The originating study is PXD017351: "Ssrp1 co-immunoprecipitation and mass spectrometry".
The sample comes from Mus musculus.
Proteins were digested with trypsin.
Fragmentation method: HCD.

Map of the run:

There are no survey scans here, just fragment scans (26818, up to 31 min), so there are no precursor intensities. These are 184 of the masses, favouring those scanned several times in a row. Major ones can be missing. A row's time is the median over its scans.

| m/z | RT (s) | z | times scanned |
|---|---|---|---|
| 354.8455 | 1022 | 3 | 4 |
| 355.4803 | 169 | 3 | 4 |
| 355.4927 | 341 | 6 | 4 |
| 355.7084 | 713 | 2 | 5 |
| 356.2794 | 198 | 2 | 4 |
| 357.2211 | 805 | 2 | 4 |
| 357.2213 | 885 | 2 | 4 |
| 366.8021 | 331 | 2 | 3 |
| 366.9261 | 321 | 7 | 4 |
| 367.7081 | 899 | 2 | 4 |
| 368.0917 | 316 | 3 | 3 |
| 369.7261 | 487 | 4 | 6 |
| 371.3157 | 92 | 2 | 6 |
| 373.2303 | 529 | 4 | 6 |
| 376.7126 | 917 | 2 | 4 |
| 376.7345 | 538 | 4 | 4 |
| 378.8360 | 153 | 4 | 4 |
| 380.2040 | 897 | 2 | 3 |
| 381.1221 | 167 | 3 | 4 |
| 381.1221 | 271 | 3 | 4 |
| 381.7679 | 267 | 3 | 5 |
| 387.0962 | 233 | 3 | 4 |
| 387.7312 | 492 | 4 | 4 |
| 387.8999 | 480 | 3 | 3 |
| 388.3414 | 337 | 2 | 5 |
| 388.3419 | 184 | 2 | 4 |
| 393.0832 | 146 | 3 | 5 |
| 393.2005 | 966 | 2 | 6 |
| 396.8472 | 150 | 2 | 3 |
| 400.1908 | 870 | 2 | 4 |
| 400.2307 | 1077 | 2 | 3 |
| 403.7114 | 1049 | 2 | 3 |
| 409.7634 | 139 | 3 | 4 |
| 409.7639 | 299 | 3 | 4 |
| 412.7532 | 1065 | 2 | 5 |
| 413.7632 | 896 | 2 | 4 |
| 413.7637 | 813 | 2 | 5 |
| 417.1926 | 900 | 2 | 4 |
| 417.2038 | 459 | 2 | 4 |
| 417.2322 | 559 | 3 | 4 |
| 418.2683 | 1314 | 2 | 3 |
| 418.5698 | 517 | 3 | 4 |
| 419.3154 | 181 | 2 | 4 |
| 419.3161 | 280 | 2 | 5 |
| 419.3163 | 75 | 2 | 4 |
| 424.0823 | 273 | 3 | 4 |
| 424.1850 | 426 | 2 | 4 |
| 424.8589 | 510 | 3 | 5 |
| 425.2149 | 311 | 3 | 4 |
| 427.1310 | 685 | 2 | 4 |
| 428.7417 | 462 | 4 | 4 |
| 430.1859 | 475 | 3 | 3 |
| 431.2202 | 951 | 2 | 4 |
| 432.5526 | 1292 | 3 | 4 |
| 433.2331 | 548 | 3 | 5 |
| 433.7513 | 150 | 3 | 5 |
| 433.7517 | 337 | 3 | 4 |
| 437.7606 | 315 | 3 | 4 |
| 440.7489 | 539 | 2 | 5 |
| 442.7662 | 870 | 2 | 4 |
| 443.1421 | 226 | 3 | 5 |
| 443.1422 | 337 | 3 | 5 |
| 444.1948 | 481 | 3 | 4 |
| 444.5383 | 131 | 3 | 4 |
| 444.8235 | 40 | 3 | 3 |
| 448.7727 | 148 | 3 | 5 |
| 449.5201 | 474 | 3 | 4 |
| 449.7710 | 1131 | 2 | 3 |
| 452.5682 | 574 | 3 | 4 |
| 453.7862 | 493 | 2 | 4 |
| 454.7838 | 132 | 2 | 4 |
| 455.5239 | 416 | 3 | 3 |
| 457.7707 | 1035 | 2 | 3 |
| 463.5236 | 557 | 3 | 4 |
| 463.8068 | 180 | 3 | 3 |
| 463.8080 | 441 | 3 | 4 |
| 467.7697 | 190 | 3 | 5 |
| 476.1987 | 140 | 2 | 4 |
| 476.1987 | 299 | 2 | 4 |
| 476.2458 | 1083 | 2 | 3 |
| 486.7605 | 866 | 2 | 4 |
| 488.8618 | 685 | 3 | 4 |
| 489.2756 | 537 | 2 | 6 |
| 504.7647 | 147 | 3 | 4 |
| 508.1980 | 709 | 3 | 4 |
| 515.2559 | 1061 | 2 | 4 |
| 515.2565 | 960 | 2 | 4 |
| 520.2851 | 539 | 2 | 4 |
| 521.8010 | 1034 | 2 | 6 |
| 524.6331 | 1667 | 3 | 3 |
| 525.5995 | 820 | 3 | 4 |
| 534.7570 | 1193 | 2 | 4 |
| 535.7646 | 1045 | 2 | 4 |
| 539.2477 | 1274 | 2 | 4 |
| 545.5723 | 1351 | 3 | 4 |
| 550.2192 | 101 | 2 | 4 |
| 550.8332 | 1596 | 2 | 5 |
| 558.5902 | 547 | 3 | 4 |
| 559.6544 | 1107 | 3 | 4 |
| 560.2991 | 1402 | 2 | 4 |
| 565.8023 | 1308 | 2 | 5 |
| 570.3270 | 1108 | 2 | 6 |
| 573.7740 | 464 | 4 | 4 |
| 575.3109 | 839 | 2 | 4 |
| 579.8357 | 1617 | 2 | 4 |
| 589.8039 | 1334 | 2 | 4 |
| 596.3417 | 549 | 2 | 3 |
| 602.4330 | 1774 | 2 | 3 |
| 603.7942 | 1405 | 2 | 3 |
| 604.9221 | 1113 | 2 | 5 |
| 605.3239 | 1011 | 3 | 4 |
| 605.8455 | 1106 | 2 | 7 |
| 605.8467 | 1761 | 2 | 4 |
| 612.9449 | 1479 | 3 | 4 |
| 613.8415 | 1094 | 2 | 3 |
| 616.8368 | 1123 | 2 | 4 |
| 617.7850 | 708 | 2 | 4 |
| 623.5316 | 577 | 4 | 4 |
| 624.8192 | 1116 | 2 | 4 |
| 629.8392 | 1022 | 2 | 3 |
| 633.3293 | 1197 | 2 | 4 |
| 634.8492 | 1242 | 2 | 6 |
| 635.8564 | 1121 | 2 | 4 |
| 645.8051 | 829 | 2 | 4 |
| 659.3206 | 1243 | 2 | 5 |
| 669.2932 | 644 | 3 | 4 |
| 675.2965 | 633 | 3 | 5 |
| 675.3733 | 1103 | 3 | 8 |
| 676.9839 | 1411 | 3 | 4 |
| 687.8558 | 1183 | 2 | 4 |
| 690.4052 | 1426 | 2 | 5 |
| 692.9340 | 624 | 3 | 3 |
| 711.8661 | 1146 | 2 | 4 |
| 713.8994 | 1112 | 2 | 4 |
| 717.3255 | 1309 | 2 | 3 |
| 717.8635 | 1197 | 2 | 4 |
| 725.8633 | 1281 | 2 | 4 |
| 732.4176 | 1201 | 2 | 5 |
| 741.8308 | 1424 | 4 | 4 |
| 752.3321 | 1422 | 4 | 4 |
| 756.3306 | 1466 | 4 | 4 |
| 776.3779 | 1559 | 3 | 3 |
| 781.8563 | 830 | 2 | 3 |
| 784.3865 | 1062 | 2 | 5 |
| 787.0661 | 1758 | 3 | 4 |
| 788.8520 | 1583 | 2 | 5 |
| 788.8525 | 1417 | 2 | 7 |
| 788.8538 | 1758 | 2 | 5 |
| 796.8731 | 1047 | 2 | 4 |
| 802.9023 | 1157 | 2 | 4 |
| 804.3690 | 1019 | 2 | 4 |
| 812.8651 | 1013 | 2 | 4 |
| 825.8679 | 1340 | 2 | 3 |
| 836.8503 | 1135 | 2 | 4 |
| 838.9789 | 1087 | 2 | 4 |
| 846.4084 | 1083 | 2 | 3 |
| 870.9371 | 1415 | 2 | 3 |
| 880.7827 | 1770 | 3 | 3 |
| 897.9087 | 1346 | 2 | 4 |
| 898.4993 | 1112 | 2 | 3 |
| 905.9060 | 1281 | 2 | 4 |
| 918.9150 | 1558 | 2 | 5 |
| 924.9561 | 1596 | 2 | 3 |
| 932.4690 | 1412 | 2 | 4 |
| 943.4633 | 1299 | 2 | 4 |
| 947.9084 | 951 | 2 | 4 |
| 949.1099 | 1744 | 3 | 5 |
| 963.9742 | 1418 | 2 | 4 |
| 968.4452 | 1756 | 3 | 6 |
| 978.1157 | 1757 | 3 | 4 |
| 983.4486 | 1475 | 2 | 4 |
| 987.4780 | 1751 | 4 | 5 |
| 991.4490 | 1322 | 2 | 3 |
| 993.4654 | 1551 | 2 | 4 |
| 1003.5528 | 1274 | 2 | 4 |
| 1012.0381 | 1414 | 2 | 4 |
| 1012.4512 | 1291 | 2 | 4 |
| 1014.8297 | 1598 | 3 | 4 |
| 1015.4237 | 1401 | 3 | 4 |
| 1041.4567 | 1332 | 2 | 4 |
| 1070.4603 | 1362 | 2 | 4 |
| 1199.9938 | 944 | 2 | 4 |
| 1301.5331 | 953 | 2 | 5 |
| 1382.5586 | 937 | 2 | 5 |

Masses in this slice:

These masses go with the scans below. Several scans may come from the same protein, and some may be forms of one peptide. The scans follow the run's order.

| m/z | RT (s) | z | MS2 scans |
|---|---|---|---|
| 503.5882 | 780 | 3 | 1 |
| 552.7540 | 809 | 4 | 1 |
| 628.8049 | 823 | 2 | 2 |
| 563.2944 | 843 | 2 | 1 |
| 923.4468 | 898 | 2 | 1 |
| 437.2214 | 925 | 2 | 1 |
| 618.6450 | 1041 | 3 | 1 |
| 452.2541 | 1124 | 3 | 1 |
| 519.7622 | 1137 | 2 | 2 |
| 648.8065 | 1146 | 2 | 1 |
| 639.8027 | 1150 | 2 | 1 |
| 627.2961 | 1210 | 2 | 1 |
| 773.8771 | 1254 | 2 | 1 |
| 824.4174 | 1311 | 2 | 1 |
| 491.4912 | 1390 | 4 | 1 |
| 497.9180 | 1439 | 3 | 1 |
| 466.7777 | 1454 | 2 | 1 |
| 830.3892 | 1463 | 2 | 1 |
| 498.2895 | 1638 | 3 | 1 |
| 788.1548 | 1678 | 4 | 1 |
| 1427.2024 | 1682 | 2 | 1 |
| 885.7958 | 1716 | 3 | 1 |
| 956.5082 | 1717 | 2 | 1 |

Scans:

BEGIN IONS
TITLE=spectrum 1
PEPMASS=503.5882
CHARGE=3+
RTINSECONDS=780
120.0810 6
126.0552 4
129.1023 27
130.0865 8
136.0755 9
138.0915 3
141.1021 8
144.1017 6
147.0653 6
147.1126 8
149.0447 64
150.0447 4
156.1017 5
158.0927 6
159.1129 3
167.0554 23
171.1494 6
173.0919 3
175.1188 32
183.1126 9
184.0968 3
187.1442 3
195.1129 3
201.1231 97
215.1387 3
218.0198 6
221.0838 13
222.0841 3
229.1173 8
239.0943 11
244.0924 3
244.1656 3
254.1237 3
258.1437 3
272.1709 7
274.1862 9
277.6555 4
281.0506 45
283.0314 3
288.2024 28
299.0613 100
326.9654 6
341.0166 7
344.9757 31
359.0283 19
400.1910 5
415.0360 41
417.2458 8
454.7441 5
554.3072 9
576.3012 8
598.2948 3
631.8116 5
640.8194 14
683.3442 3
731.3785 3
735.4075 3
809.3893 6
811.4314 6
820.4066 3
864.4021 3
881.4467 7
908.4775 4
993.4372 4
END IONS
Best candidate: DLENRPTEHELR (prob. 99%)
Matched peaks: 158.0927 (y1-17) | 175.1188 (y1) | 201.1231 (a2) | 229.1173 (b2) | 277.6555 (y4(2+)) | 288.2024 (y2) | 400.1910 (int ENR) | 417.2458 (y3) | 554.3072 (y4) | 576.3012 (y9(2+)) | 631.8116 (y10-18(2+)) | 640.8194 (y10(2+)) | 683.3442 (y5) | 881.4467 (y7)

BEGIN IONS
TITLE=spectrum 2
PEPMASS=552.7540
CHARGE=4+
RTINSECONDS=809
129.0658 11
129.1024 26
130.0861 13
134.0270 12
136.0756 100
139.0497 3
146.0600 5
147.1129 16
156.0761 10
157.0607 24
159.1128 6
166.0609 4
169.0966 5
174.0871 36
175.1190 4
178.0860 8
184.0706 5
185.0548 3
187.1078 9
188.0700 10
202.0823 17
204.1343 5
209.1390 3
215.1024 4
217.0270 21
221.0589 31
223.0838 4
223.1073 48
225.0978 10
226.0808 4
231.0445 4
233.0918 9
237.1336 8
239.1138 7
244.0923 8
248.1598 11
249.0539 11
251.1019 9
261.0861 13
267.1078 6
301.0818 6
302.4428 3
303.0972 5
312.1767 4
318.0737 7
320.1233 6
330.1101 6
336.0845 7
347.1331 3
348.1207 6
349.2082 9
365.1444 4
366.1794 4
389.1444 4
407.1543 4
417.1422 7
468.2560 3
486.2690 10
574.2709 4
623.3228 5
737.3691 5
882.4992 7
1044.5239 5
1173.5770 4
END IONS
Best candidate: NSYSC[+58.0055]SVVHEGLHNHHTTK (prob. 90%)
Matched peaks: 129.1024 (y1-18) | 130.0861 (y1-17) | 136.0756 (imm. Y) | 147.1129 (y1) | 174.0871 (a2) | 184.0706 (b2-18) | 185.0548 (b2-17) | 202.0823 (b2) | 248.1598 (y2) | 318.0737 (int SC[+58.0055]S-18) | 336.0845 (int SC[+58.0055]S) | 347.1331 (b3-18) | 348.1207 (b3-17) | 349.2082 (y3) | 365.1444 (b3) | 366.1794 (int VHE) | 468.2560 (y4-18) | 486.2690 (y4) | 623.3228 (y5) | 737.3691 (y6) | 1044.5239 (y9) | 1173.5770 (y10)

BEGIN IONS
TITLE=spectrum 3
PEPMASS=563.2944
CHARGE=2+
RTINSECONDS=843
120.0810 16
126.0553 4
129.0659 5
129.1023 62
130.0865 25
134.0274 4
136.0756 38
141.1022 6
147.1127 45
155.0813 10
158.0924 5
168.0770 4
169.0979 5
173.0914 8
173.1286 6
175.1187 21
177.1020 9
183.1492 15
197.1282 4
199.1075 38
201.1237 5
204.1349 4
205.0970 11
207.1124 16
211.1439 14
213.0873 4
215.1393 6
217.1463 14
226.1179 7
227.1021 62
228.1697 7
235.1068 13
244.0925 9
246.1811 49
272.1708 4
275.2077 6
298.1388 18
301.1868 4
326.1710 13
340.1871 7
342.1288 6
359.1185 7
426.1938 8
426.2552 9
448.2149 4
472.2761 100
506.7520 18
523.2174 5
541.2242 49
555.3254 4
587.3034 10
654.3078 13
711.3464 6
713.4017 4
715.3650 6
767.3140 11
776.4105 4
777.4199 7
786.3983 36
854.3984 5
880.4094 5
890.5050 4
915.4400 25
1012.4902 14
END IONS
Best candidate: IPEAQDPEVK (prob. 99%)
Matched peaks: 129.1023 (y1-18) | 130.0865 (y1-17) | 147.1127 (y1) | 183.1492 (a2) | 211.1439 (b2) | 228.1697 (y2-18) | 246.1811 (y2) | 298.1388 (int PEA) | 326.1710 (int PEV) | 340.1871 (b3) | 342.1288 (int DPE) | 472.2761 (y4) | 506.7520 (y9(2+)) | 541.2242 (int PEAQD) | 587.3034 (y5) | 654.3078 (b6) | 715.3650 (y6) | 786.3983 (y7) | 880.4094 (b8) | 915.4400 (y8) | 1012.4902 (y9)

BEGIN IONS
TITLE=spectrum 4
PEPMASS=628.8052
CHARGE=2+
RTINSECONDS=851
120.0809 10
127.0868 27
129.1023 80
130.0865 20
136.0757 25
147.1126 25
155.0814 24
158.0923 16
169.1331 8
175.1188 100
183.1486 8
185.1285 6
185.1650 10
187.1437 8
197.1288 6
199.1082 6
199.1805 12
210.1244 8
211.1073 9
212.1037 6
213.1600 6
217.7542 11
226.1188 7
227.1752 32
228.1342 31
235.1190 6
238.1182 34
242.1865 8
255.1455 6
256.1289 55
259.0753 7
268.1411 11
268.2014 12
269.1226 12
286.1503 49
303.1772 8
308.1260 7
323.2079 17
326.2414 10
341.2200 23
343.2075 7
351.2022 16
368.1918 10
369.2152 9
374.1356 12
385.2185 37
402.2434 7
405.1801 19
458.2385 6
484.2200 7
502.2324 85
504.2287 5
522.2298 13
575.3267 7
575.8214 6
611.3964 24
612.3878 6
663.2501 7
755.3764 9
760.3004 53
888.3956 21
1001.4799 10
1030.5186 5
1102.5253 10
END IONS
Best candidate: GPTIKPC[+58.0055]PPC[+58.0055]K (prob. 90%)
Matched peaks: 127.0868 (a2) | 129.1023 (y1-18) | 130.0865 (y1-17) | 147.1126 (y1) | 155.0814 (b2) | 228.1342 (a3) | 238.1182 (b3-18) | 256.1289 (b3) | 308.1260 (y2) | 341.2200 (a4) | 351.2022 (b4-18) | 369.2152 (b4) | 405.1801 (y3) | 484.2200 (y4-18) | 502.2324 (y4) | 663.2501 (y5) | 755.3764 (b7) | 760.3004 (y6) | 888.3956 (y7) | 1001.4799 (y8) | 1102.5253 (y9)

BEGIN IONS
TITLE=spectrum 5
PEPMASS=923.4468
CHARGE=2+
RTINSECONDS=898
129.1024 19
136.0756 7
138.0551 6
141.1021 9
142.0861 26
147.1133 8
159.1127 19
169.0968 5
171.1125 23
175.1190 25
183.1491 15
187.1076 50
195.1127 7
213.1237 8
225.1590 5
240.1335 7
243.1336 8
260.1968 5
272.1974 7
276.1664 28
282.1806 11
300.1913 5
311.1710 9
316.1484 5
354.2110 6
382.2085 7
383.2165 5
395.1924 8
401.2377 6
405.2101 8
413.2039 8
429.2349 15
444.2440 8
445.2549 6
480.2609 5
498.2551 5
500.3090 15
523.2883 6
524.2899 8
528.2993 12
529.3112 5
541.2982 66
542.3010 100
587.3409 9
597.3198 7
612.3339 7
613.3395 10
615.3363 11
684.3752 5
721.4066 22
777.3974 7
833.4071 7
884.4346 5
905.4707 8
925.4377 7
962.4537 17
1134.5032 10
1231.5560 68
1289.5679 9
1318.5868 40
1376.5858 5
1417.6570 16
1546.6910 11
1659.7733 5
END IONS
Best candidate: K[Carboxymethyl]LEVSPGDEQSNVETR (prob. 75%)
Matched peaks: 159.1127 (a1) | 175.1190 (y1) | 272.1974 (a2) | 276.1664 (y2) | 282.1806 (b2-18) | 300.1913 (b2) | 316.1484 (int EVS) | 401.2377 (a3) | 405.2101 (y3) | 413.2039 (int EVSP) | 429.2349 (b3) | 500.3090 (a4) | 528.2993 (b4) | 587.3409 (a5) | 597.3198 (b5-18) | 615.3363 (b5) | 833.4071 (y7) | 884.4346 (b8) | 962.4537 (y8) | 1134.5032 (y10) | 1231.5560 (y11) | 1318.5868 (y12) | 1417.6570 (y13) | 1546.6910 (y14) | 1659.7733 (y15)

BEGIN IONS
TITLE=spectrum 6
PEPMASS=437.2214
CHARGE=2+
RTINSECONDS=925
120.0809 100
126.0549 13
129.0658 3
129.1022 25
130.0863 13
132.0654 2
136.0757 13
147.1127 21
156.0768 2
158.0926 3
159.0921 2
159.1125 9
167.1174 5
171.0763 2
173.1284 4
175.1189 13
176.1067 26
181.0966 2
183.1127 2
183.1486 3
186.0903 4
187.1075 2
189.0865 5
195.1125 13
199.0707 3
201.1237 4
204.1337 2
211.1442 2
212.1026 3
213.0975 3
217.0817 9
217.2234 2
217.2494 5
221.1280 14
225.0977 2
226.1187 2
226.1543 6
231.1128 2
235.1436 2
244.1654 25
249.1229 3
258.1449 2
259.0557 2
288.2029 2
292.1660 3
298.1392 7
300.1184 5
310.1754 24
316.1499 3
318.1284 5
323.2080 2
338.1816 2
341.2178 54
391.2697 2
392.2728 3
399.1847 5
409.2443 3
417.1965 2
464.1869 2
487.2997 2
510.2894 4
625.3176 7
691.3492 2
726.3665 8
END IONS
Best candidate: FTDTVYK (prob. 99%)
Matched peaks: 120.0809 (imm. F) | 129.1022 (y1-18) | 130.0863 (y1-17) | 136.0757 (imm. Y) | 147.1127 (y1) | 173.1284 (int TV-28) | 183.1127 (int TV-18) | 189.0865 (int TD-28) | 199.0707 (int TD-18) | 201.1237 (int TV) | 217.0817 (int TD) | 221.1280 (a2) | 231.1128 (b2-18) | 249.1229 (b2) | 292.1660 (y2-18) | 298.1392 (int DTV-18) | 300.1184 (int TDT-18) | 310.1754 (y2) | 316.1499 (int DTV) | 318.1284 (int TDT) | 409.2443 (y3) | 417.1965 (int TDTV) | 510.2894 (y4) | 625.3176 (y5) | 726.3665 (y6)

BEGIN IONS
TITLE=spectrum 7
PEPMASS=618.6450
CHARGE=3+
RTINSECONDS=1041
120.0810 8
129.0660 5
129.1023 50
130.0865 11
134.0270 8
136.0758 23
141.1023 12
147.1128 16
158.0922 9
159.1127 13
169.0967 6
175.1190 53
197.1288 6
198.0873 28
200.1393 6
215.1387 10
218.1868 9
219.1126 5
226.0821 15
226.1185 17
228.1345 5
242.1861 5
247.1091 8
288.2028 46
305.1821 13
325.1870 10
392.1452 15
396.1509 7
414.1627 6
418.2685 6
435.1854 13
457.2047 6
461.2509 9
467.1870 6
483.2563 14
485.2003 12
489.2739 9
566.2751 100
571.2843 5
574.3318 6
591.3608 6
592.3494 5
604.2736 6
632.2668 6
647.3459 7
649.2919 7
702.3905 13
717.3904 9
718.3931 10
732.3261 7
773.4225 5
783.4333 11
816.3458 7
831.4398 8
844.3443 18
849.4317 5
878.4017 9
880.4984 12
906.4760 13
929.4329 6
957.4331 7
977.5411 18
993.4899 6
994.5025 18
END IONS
Best candidate: EIVHIQAGQC[+58.0055]GNQIGTK (prob. 90%)
Matched peaks: 129.1023 (y1-18) | 130.0865 (y1-17) | 147.1128 (y1) | 215.1387 (a2) | 305.1821 (y3) | 418.2685 (y4) | 461.2509 (b4-18) | 574.3318 (b5-18) | 592.3494 (b5) | 702.3905 (b6-18) | 717.3904 (y7) | 773.4225 (b7-18) | 831.4398 (b8-17) | 878.4017 (y8)

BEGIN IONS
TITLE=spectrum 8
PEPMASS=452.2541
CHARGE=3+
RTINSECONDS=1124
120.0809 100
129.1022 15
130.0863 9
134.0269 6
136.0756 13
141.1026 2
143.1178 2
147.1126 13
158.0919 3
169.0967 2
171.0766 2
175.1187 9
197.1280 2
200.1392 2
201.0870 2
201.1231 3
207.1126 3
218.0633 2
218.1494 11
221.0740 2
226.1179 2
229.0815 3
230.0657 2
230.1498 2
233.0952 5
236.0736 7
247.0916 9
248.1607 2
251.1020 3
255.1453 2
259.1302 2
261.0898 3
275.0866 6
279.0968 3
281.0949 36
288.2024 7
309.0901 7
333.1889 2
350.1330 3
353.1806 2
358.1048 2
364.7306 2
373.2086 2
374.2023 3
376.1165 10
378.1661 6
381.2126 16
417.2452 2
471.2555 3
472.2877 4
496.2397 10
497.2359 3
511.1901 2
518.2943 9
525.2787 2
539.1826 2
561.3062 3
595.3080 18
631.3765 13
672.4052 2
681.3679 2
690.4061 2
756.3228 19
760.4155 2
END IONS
Best candidate: RPAEAVGIDITGR (prob. 90%)
Matched peaks: 158.0919 (y1-17) | 175.1187 (y1) | 333.1889 (y3) | 525.2787 (b5) | 681.3679 (b7)

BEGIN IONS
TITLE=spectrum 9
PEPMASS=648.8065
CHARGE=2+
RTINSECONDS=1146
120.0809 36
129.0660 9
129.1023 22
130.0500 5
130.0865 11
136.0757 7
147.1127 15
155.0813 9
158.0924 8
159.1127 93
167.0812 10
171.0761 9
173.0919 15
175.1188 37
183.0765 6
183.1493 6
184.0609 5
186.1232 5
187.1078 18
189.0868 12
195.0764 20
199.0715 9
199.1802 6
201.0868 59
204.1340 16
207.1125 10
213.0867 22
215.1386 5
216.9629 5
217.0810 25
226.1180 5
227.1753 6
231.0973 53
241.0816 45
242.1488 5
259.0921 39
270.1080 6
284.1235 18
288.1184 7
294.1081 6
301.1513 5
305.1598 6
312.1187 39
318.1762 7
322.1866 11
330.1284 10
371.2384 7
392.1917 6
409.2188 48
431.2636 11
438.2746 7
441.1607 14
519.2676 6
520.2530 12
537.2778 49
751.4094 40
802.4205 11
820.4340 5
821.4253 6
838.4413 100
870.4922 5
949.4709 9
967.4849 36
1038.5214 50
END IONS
Best candidate: EEAESTLQSFR (prob. 99%)
Matched peaks: 120.0809 (imm. F) | 158.0924 (y1-17) | 171.0761 (int ST-18) | 173.0919 (int EA-28) | 175.1188 (y1) | 183.0765 (int EA-18) | 189.0868 (int ST) | 199.0715 (int ES-18) | 201.0868 (int EA) | 215.1386 (int TL) | 217.0810 (int ES) | 231.0973 (a2) | 241.0816 (b2-18) | 242.1488 (int LQ) | 259.0921 (b2) | 270.1080 (int AES-18) | 288.1184 (int AES) | 305.1598 (y2-17) | 312.1187 (b3-18) | 322.1866 (y2) | 330.1284 (b3) | 392.1917 (y3-17) | 409.2188 (y3) | 441.1607 (b4-18) | 519.2676 (y4-18) | 520.2530 (y4-17) | 537.2778 (y4) | 751.4094 (y6) | 820.4340 (y7-18) | 838.4413 (y7) | 949.4709 (y8-18) | 967.4849 (y8) | 1038.5214 (y9)

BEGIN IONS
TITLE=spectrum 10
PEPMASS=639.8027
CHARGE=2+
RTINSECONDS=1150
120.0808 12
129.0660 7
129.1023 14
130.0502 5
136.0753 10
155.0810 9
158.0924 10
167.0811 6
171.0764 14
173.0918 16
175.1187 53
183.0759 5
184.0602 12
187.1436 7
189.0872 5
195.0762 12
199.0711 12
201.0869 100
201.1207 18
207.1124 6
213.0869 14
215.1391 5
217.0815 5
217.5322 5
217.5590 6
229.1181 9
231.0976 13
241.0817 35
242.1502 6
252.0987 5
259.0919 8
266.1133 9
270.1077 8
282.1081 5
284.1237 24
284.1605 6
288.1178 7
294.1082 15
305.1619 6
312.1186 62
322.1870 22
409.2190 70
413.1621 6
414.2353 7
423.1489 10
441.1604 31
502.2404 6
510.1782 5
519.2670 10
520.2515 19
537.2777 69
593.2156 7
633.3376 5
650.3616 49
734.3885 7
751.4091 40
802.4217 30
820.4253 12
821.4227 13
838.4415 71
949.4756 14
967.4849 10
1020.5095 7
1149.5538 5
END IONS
Best candidate: EE[Dehydrated]AESTLQSFR (prob. 20%) or EEAE[Dehydrated]STLQSFR (prob. 10%) or E[Dehydrated]EAESTLQSFR (prob. 10%)
Matched peaks (best match): 120.0808 (imm. F) | 155.0810 (int E[Dehydrated]A-28) | 158.0924 (y1-17) | 171.0764 (int ST-18) | 173.0918 (int AE-28) | 175.1187 (y1) | 183.0759 (int E[Dehydrated]A) | 187.1436 (int TL-28) | 189.0872 (int ST) | 199.0711 (int ES-18) | 201.0869 (int AE) | 213.0869 (a2) | 215.1391 (int TL) | 217.0815 (int ES) | 241.0817 (b2) | 242.1502 (int LQ) | 270.1077 (int AES-18) | 284.1237 (a3) | 288.1178 (int AES) | 294.1082 (b3-18) | 305.1619 (y2-17) | 312.1186 (b3) | 322.1870 (y2) | 409.2190 (y3) | 423.1489 (b4-18) | 441.1604 (b4) | 510.1782 (b5-18) | 519.2670 (y4-18) | 520.2515 (y4-17) | 537.2777 (y4) | 633.3376 (y5-17) | 650.3616 (y5) | 734.3885 (y6-17) | 751.4091 (y6) | 820.4253 (y7-18) | 838.4415 (y7) | 949.4756 (y8-18) | 967.4849 (y8) | 1020.5095 (y9-18) | 1149.5538 (y10)

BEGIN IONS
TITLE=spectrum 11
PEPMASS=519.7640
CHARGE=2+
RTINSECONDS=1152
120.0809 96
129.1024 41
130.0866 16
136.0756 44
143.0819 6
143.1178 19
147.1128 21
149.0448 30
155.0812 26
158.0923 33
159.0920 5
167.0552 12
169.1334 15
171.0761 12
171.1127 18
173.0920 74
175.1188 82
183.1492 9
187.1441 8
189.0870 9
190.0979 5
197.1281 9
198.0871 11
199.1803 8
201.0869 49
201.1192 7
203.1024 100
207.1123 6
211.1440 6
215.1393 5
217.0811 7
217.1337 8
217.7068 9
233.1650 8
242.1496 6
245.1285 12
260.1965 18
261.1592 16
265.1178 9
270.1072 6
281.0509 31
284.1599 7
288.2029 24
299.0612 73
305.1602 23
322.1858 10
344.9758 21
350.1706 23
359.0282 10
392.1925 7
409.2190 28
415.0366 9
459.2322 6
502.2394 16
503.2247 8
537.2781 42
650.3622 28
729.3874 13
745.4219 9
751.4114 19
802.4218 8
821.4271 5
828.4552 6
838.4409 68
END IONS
Compared with scan 9, this peptide measures about 258.09 Da lighter. Recurring here: that scan's y1, y2, y3, y4, y6 and y7.
Best candidate: AESTLQSFR (prob. 99%)
Matched peaks: 120.0809 (imm. F) | 158.0923 (y1-17) | 171.0761 (int ST-18) | 173.0920 (a2) | 175.1188 (y1) | 187.1441 (int TL-28) | 189.0870 (int ST) | 197.1281 (int TL-18) | 201.0869 (b2) | 215.1393 (int TL) | 217.0811 (int ES) | 242.1496 (int LQ) | 270.1072 (b3-18) | 305.1602 (y2-17) | 322.1858 (y2) | 392.1925 (y3-17) | 409.2190 (y3) | 537.2781 (y4) | 650.3622 (y5) | 751.4114 (y6) | 838.4409 (y7)

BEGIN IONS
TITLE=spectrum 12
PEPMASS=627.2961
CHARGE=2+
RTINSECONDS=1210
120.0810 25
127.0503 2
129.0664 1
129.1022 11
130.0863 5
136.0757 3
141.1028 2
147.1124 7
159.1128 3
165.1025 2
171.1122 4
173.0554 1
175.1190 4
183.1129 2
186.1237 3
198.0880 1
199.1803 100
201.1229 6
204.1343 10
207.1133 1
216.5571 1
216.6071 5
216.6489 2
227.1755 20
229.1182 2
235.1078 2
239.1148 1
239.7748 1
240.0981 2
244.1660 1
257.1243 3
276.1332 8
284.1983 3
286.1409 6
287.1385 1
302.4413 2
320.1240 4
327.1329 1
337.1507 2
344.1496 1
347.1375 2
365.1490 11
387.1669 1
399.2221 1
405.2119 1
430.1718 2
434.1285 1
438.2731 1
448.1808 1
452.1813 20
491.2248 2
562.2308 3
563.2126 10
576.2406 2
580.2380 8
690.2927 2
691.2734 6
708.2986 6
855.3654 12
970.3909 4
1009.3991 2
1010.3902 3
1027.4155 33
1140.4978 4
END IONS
Best candidate: LLGDFQQSC[+58.0055]GK (prob. 90%)
Matched peaks: 120.0810 (imm. F) | 129.1022 (y1-18) | 130.0863 (y1-17) | 147.1124 (y1) | 171.1122 (int LG) | 173.0554 (int GD) | 186.1237 (y2-18) | 199.1803 (a2) | 204.1343 (y2) | 227.1755 (b2) | 257.1243 (int QQ) | 276.1332 (int FQ) | 284.1983 (b3) | 286.1409 (int LGD) | 320.1240 (int GDF) | 347.1375 (y3-18) | 365.1490 (y3) | 399.2221 (b4) | 448.1808 (int GDFQ) | 452.1813 (y4) | 491.2248 (int FQQS) | 562.2308 (y5-18) | 563.2126 (y5-17) | 580.2380 (y5) | 690.2927 (y6-18) | 691.2734 (y6-17) | 708.2986 (y6) | 855.3654 (y7) | 970.3909 (y8) | 1009.3991 (y9-18) | 1010.3902 (y9-17) | 1027.4155 (y9) | 1140.4978 (y10)

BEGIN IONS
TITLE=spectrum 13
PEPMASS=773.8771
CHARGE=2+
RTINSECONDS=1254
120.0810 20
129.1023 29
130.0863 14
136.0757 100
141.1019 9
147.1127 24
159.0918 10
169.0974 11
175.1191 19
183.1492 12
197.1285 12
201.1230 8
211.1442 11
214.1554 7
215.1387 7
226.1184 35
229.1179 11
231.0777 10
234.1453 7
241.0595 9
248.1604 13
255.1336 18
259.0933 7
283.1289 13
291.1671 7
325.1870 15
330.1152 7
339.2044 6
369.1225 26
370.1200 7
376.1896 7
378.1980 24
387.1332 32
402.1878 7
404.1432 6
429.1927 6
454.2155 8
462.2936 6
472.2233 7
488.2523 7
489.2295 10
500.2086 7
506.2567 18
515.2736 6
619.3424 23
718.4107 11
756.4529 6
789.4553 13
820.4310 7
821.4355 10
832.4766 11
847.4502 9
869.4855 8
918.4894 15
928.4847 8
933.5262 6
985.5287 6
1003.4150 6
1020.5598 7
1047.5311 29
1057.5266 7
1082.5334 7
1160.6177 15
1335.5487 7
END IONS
Best candidate: C[+58.0055]PQIEEAVIQSGSK (prob. 90%)
Matched peaks: 129.1023 (y1-18) | 130.0863 (y1-17) | 147.1127 (y1) | 231.0777 (a2) | 234.1453 (y2) | 291.1671 (y3) | 339.2044 (int PQI) | 369.1225 (b3-18) | 378.1980 (y4) | 387.1332 (b3) | 489.2295 (y5-17) | 506.2567 (y5) | 619.3424 (y6) | 718.4107 (y7) | 918.4894 (y9) | 1047.5311 (y10) | 1160.6177 (y11)

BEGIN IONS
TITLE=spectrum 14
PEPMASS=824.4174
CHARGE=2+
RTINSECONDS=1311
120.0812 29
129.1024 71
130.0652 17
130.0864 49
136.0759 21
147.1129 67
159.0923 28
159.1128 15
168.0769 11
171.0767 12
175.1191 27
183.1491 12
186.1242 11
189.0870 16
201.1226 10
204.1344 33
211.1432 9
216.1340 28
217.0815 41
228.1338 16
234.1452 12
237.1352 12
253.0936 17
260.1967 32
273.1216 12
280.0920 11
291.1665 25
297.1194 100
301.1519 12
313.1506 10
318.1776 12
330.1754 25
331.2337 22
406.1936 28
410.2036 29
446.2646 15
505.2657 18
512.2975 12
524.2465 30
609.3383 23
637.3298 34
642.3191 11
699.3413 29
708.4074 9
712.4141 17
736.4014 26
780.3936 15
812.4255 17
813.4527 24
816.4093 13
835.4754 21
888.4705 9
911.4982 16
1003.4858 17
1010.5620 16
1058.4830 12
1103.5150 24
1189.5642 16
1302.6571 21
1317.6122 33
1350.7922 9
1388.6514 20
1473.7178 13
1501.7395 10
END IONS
Best candidate: RQVQSLTC[+58.0055]EVDALK (prob. 90%)
Matched peaks: 129.1024 (y1-18) | 130.0864 (y1-17) | 147.1129 (y1) | 260.1967 (y2) | 331.2337 (y3) | 446.2646 (y4) | 512.2975 (b4) | 712.4141 (b6) | 813.4527 (b7) | 1103.5150 (b9) | 1317.6122 (b11) | 1388.6514 (b12) | 1473.7178 (y13-18) | 1501.7395 (b13)

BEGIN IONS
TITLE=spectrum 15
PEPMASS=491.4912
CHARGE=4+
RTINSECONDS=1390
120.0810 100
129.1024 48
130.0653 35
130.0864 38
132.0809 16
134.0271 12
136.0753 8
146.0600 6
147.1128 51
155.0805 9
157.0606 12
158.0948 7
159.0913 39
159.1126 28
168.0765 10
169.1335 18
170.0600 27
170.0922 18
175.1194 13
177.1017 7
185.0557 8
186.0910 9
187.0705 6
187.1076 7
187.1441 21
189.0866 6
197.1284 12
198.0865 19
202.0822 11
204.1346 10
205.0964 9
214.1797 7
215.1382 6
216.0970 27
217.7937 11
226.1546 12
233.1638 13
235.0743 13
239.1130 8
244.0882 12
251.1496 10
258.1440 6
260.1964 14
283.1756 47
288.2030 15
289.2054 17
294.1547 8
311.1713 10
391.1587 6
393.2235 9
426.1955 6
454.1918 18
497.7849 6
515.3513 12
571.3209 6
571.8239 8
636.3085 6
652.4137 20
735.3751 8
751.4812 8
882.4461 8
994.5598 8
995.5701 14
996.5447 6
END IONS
Best candidate: none found

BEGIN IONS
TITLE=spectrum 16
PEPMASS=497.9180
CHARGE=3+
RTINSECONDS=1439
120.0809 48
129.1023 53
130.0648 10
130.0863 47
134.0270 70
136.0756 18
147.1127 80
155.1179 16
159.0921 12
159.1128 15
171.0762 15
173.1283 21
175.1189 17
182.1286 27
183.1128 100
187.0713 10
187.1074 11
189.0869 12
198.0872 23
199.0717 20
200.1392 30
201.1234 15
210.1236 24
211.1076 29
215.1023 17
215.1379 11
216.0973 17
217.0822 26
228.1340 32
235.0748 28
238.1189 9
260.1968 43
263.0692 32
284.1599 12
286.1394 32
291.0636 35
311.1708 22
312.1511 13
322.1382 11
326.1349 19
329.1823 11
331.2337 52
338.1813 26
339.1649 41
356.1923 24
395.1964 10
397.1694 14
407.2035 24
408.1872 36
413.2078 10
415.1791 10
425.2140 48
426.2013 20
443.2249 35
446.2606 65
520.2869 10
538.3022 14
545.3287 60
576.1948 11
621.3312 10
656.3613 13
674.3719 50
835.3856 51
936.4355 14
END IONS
Against scan 14, the neutral mass is about 156.09 Da lighter. Recurring here: scan 14's y1, y2, y3 and y4.
Best candidate: QVQSLTC[+58.0055]EVDALK (prob. 90%)
Matched peaks: 129.1023 (y1-18) | 130.0863 (y1-17) | 147.1127 (y1) | 173.1283 (int SL-28) | 183.1128 (int SL-18) | 187.0713 (int DA) | 187.1074 (int VD-28) | 198.0872 (int QS-18) | 200.1392 (a2) | 201.1234 (int SL) | 210.1236 (b2-18) | 211.1076 (b2-17) | 215.1023 (int VD) | 215.1379 (int LT) | 216.0973 (int QS) | 228.1340 (b2) | 235.0748 (int TC[+58.0055]-28) | 260.1968 (y2) | 263.0692 (int TC[+58.0055]) | 286.1394 (int VDA) | 291.0636 (int C[+58.0055]E) | 311.1708 (int QSL-18) | 329.1823 (int QSL) | 331.2337 (y3) | 338.1813 (b3-18) | 339.1649 (b3-17) | 356.1923 (b3) | 415.1791 (int EVDA) | 425.2140 (b4-18) | 426.2013 (b4-17) | 443.2249 (b4) | 446.2606 (y4) | 538.3022 (b5-18) | 545.3287 (y5) | 656.3613 (y6-18) | 674.3719 (y6) | 835.3856 (y7) | 936.4355 (y8)

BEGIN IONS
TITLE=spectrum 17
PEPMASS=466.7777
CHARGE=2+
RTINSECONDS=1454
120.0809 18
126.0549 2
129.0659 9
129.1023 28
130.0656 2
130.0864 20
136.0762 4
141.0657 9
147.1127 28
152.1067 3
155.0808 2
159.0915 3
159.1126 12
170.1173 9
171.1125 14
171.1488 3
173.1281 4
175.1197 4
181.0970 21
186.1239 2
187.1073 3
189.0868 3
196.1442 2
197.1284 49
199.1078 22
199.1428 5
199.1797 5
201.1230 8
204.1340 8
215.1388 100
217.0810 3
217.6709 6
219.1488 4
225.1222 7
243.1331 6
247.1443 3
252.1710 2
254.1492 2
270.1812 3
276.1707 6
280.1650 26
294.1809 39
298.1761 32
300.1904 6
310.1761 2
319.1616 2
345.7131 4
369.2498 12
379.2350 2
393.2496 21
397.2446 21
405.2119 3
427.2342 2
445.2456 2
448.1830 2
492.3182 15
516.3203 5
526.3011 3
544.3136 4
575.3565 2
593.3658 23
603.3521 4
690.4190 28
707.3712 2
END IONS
Best candidate: ELPTVVFK (prob. 95%)
Matched peaks: 120.0809 (imm. F) | 129.1023 (y1-18) | 130.0864 (y1-17) | 147.1127 (y1) | 171.1125 (int PT-28) | 171.1488 (int VV-28) | 173.1281 (int TV-28) | 181.0970 (int PT-18) | 199.1078 (int PT) | 199.1428 (int VV) | 201.1230 (int TV) | 215.1388 (a2) | 219.1488 (int VF-28) | 225.1222 (b2-18) | 243.1331 (b2) | 247.1443 (int VF) | 276.1707 (y2-18) | 280.1650 (int PTV-18) | 294.1809 (y2) | 298.1761 (int PTV) | 300.1904 (int TVV) | 345.7131 (y6(2+)) | 393.2496 (y3) | 397.2446 (int PTVV) | 492.3182 (y4) | 544.3136 (int PTVVF) | 575.3565 (y5-18) | 593.3658 (y5) | 690.4190 (y6)

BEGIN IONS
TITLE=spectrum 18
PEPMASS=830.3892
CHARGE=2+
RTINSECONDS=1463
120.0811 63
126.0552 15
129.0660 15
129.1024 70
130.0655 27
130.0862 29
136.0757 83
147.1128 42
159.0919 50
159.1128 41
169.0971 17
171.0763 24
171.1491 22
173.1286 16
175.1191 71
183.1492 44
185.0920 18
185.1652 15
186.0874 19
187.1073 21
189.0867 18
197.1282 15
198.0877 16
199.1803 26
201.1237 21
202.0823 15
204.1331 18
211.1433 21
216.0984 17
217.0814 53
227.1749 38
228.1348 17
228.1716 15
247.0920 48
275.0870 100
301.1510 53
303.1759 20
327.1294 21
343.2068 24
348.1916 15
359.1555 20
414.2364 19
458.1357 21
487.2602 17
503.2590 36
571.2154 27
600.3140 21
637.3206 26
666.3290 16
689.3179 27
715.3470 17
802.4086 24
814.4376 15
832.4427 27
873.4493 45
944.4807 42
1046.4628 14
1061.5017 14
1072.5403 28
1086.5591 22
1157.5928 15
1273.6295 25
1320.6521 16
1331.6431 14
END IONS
Best candidate: QC[+58.0055]ANLQAAIADAEQR (prob. 90%)
Matched peaks: 175.1191 (y1) | 303.1759 (y2) | 458.1357 (b4-17) | 503.2590 (y4) | 571.2154 (b5-17) | 689.3179 (y6) | 802.4086 (y7) | 873.4493 (y8) | 944.4807 (y9) | 1072.5403 (y10)

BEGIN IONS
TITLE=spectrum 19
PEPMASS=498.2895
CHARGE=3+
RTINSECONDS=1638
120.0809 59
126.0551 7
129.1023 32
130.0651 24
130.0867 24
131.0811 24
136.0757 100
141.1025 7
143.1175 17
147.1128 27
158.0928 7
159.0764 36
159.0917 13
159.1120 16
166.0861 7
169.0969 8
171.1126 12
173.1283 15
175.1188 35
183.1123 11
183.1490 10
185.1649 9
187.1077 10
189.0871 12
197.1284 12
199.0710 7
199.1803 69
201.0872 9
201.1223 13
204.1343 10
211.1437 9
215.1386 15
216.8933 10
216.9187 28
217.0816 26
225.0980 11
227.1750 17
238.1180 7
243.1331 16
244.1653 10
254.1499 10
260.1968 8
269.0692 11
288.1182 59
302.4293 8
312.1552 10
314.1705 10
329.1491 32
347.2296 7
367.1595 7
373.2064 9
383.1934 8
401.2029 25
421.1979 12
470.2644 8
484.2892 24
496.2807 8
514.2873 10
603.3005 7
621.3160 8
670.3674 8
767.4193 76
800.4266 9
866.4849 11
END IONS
Best candidate: ILSAELVPWHSLK (prob. 99%)
Matched peaks: 129.1023 (y1-18) | 130.0867 (y1-17) | 147.1128 (y1) | 159.0917 (imm. W) | 199.1803 (a2) | 227.1750 (b2) | 260.1968 (y2) | 288.1182 (int SAE) | 314.1705 (int AEL) | 347.2296 (y3) | 401.2029 (int LSAE) | 421.1979 (int PWH) | 484.2892 (y4) | 496.2807 (b5-18) | 514.2873 (b5) | 621.3160 (int PWHSL) | 670.3674 (y5) | 767.4193 (y6) | 866.4849 (y7)

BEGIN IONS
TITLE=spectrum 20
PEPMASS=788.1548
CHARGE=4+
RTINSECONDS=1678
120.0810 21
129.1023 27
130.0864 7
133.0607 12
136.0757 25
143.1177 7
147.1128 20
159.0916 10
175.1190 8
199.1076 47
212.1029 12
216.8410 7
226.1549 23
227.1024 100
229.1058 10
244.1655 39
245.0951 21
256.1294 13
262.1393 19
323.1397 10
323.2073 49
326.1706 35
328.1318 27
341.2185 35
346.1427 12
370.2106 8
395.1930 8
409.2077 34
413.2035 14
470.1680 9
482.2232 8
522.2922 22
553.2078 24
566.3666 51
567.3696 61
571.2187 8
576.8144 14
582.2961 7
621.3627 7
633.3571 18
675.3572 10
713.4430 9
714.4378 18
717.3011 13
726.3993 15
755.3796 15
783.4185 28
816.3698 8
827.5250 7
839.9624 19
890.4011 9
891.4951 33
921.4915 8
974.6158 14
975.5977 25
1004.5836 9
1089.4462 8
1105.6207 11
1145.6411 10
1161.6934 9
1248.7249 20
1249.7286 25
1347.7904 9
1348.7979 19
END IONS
Relative to scan 4, this peptide measures about 1892.99 Da heavier. Recurring here: scan 4's b3, b7 and y1.
Best candidate: GPTIKPC[+58.0055]PPC[+58.0055]KC[+58.0055]PAPNLLGGPSVFIFPPK (prob. 60%)
Matched peaks: 120.0810 (imm. F) | 129.1023 (y1-18) | 130.0864 (y1-17) | 147.1128 (y1) | 226.1549 (y2-18) | 244.1655 (y2) | 256.1294 (b3) | 323.2073 (y3-18) | 341.2185 (y3) | 755.3796 (b7) | 1145.6411 (y11)

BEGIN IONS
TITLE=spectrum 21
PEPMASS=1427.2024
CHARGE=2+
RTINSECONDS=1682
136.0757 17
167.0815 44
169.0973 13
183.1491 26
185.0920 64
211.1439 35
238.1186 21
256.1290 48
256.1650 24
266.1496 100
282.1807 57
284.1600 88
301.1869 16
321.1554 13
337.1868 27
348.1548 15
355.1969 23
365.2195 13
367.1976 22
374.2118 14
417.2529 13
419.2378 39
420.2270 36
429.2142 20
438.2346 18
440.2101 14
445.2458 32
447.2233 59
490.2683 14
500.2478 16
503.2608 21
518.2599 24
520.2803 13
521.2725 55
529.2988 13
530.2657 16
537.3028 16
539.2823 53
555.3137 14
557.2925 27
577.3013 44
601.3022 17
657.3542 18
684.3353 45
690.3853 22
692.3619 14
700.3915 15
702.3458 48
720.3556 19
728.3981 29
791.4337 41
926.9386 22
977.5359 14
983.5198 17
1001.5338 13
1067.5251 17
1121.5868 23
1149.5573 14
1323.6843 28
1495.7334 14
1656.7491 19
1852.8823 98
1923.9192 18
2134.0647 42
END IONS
Best candidate: TTAPSVYPLAPVC[+58.0055]GDTTGSSVTLGC[+58.0055]LVK (prob. 90%)
Matched peaks: 136.0757 (imm. Y) | 169.0973 (int AP) | 183.1491 (int PL-28) | 185.0920 (b2-18) | 211.1439 (int PL) | 256.1290 (b3-18) | 266.1496 (int PSV-18) | 282.1807 (int PLA) | 284.1600 (int PSV) | 355.1969 (int APSV) | 440.2101 (b5-18) | 445.2458 (int YPLA) | 447.2233 (int PSVY) | 520.2803 (y4) | 529.2988 (a6) | 539.2823 (b6-18) | 557.2925 (b6) | 577.3013 (y5) | 690.3853 (y6) | 692.3619 (a7) | 702.3458 (b7-18) | 720.3556 (b7) | 791.4337 (y7) | 926.9386 (y18(2+)) | 977.5359 (y9) | 983.5198 (b10-18) | 1001.5338 (b10) | 1067.5251 (y21(2+)) | 1121.5868 (y11) | 1323.6843 (y13) | 1495.7334 (y15) | 1656.7491 (y16) | 1852.8823 (y18) | 1923.9192 (y19) | 2134.0647 (y21)

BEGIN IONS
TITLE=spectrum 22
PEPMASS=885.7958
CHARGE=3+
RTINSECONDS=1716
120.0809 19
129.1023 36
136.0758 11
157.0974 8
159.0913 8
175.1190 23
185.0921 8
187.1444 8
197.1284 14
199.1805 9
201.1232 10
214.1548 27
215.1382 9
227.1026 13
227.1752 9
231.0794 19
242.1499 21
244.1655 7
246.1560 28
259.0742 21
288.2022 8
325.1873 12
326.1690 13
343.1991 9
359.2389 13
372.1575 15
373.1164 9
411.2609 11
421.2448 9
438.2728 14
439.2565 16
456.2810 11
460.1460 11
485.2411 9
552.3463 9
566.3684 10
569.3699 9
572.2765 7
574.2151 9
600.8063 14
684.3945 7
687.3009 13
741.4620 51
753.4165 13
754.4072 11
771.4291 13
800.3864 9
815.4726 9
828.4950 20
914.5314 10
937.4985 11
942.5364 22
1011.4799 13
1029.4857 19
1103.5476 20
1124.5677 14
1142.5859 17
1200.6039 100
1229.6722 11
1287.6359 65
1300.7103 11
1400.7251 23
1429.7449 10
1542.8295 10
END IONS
Best candidate: QITIIDSPC[+58.0055]LIISPC[+58.0055]NSPTALALR (prob. 90%)
Matched peaks: 157.0974 (int SP-28) | 175.1190 (y1) | 185.0921 (int SP) | 187.1444 (int IT-28) | 197.1284 (int IT-18) | 199.1805 (int II-28) | 201.1232 (int IS) | 214.1548 (a2) | 215.1382 (int IT) | 227.1752 (int II) | 231.0794 (int PC[+58.0055]-28) | 242.1499 (b2) | 259.0742 (int PC[+58.0055]) | 288.2022 (y2) | 325.1873 (b3-18) | 326.1690 (b3-17) | 343.1991 (b3) | 359.2389 (y3) | 372.1575 (int PC[+58.0055]L) | 373.1164 (int PC[+58.0055]N) | 411.2609 (int IISP) | 438.2728 (b4-18) | 439.2565 (b4-17) | 456.2810 (b4) | 460.1460 (int SPC[+58.0055]N) | 485.2411 (int PC[+58.0055]LI) | 552.3463 (b5-17) | 569.3699 (b5) | 600.8063 (y11(2+)) | 684.3945 (b6) | 741.4620 (y7) | 753.4165 (b7-18) | 754.4072 (b7-17) | 771.4291 (b7) | 828.4950 (y8) | 942.5364 (y9) | 1011.4799 (b9-18) | 1029.4857 (b9) | 1103.5476 (y10) | 1124.5677 (b10-18) | 1142.5859 (b10) | 1200.6039 (y11) | 1287.6359 (y12) | 1400.7251 (y13)

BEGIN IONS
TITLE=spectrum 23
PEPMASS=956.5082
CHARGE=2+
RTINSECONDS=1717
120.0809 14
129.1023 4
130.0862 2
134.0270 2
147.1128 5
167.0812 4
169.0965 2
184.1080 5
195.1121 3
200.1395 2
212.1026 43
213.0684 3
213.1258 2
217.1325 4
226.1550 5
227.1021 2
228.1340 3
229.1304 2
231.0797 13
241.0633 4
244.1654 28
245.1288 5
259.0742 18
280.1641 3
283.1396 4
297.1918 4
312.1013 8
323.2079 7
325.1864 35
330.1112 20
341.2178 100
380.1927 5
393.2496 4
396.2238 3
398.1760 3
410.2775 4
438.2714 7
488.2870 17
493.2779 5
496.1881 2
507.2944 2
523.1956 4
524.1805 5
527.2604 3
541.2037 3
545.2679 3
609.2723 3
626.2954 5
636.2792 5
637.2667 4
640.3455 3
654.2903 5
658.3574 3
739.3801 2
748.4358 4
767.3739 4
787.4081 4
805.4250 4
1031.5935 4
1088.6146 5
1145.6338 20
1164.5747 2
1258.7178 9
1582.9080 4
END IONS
Best candidate: C[+58.0055]PAPNLLGGPSVFIFPPK (prob. 90%)
Matched peaks: 120.0809 (imm. F) | 129.1023 (y1-18) | 130.0862 (y1-17) | 134.0270 (a1) | 147.1128 (y1) | 169.0965 (int PA) | 184.1080 (int PN-28) | 195.1121 (int PP) | 200.1395 (int NL-28) | 212.1026 (int PN) | 217.1325 (int FP-28) | 226.1550 (y2-18) | 228.1340 (int NL) | 231.0797 (a2) | 241.0633 (b2-18) | 244.1654 (y2) | 245.1288 (int FP) | 259.0742 (b2) | 283.1396 (int APN) | 312.1013 (b3-18) | 323.2079 (y3-18) | 325.1864 (int PNL) | 330.1112 (b3) | 341.2178 (y3) | 380.1927 (int PAPN) | 396.2238 (int APNL) | 438.2714 (int PNLL) | 488.2870 (y4) | 493.2779 (int PAPNL) | 507.2944 (y9-18(2+)) | 523.1956 (b5-18) | 524.1805 (b5-17) | 541.2037 (b5) | 626.2954 (a6) | 636.2792 (b6-18) | 637.2667 (b6-17) | 654.2903 (b6) | 739.3801 (a7) | 748.4358 (y6) | 767.3739 (b7) | 1031.5935 (y9) | 1088.6146 (y10) | 1145.6338 (y11) | 1164.5747 (b12) | 1258.7178 (y12) | 1582.9080 (y15)

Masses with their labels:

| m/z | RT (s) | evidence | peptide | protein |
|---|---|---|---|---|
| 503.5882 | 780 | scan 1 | DLENRPTEHELR | Cep70 |
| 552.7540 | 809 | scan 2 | NSYSC[+58.0055]SVVHEGLHNHHTTK | Ighg2a (or a close relative) |
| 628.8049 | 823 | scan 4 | GPTIKPC[+58.0055]PPC[+58.0055]K | Ighg2a (or a close relative) |
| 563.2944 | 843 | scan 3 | IPEAQDPEVK | Cep44 |
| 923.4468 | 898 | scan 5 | K[Carboxymethyl]LEVSPGDEQSNVETR (uncertain) | Gnl3, if the peptide is right |
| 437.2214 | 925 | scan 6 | FTDTVYK | Cep44 |
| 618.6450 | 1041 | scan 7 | EIVHIQAGQC[+58.0055]GNQIGTK | Tubb6 |
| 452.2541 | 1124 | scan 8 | RPAEAVGIDITGR | Cep44 |
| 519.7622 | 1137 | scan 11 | AESTLQSFR | Vim |
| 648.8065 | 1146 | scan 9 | EEAESTLQSFR | Vim |
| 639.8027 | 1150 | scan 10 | EE[Dehydrated]AESTLQSFR (only a guess) | Vim, if the peptide is right |
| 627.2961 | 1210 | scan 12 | LLGDFQQSC[+58.0055]GK | Gnl3 |
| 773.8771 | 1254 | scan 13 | C[+58.0055]PQIEEAVIQSGSK | Gnl3 |
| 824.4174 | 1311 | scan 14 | RQVQSLTC[+58.0055]EVDALK | Vim |
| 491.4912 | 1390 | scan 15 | unassigned | - |
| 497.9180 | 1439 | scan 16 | QVQSLTC[+58.0055]EVDALK | Vim |
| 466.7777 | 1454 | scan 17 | ELPTVVFK | Gnl3 |
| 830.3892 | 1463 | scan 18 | QC[+58.0055]ANLQAAIADAEQR | KRT6A of Homo sapiens (or a close relative), a contaminant |
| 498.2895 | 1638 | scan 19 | ILSAELVPWHSLK | Cep70 |
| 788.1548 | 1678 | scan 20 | GPTIKPC[+58.0055]PPC[+58.0055]KC[+58.0055]PAPNLLGGPSVFIFPPK (uncertain) | Ighg2a (or a close relative), if the peptide is right |
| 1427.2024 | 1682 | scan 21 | TTAPSVYPLAPVC[+58.0055]GDTTGSSVTLGC[+58.0055]LVK | Ighg2a (or a close relative) |
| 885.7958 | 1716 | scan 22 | QITIIDSPC[+58.0055]LIISPC[+58.0055]NSPTALALR | Gnl3 |
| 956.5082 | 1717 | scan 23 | C[+58.0055]PAPNLLGGPSVFIFPPK | Ighg2a (or a close relative) |

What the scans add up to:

- Scans 1 and 19: 2 peptides of Centrosomal protein of 70 kDa (Cep70, Q6IQY5). These scans cover residues 305-316 and 434-446 of its 616 residues.
- Scans 2, 4, 21 and 23: 4 peptides of Immunoglobulin heavy constant gamma 2A (Ighg2a, P01865). These scans cover residues 2-29, 100-128 and 303-321 of its 398 residues. Each could also come from a close relative. Scan 20 may belong here too.
- Scans 3, 6 and 8: 3 peptides of Centrosomal protein of 44 kDa (Cep44, Q5HZK1). These scans cover residues 73-79, 151-163 and 212-221 of its 386 residues.
- Scans 9, 11, 14 and 16: 4 peptides of Vimentin (Vim, P20152). These scans cover residues 197-207 and 321-334 of its 466 residues. Scan 10 may belong here too.
- Scans 12, 13, 17 and 22: 4 peptides of Guanine nucleotide-binding protein-like 3 (Gnl3, Q8CI11). These scans cover residues 156-169, 196-203, 238-248 and 295-318 of its 538 residues. Scan 5 may belong here too.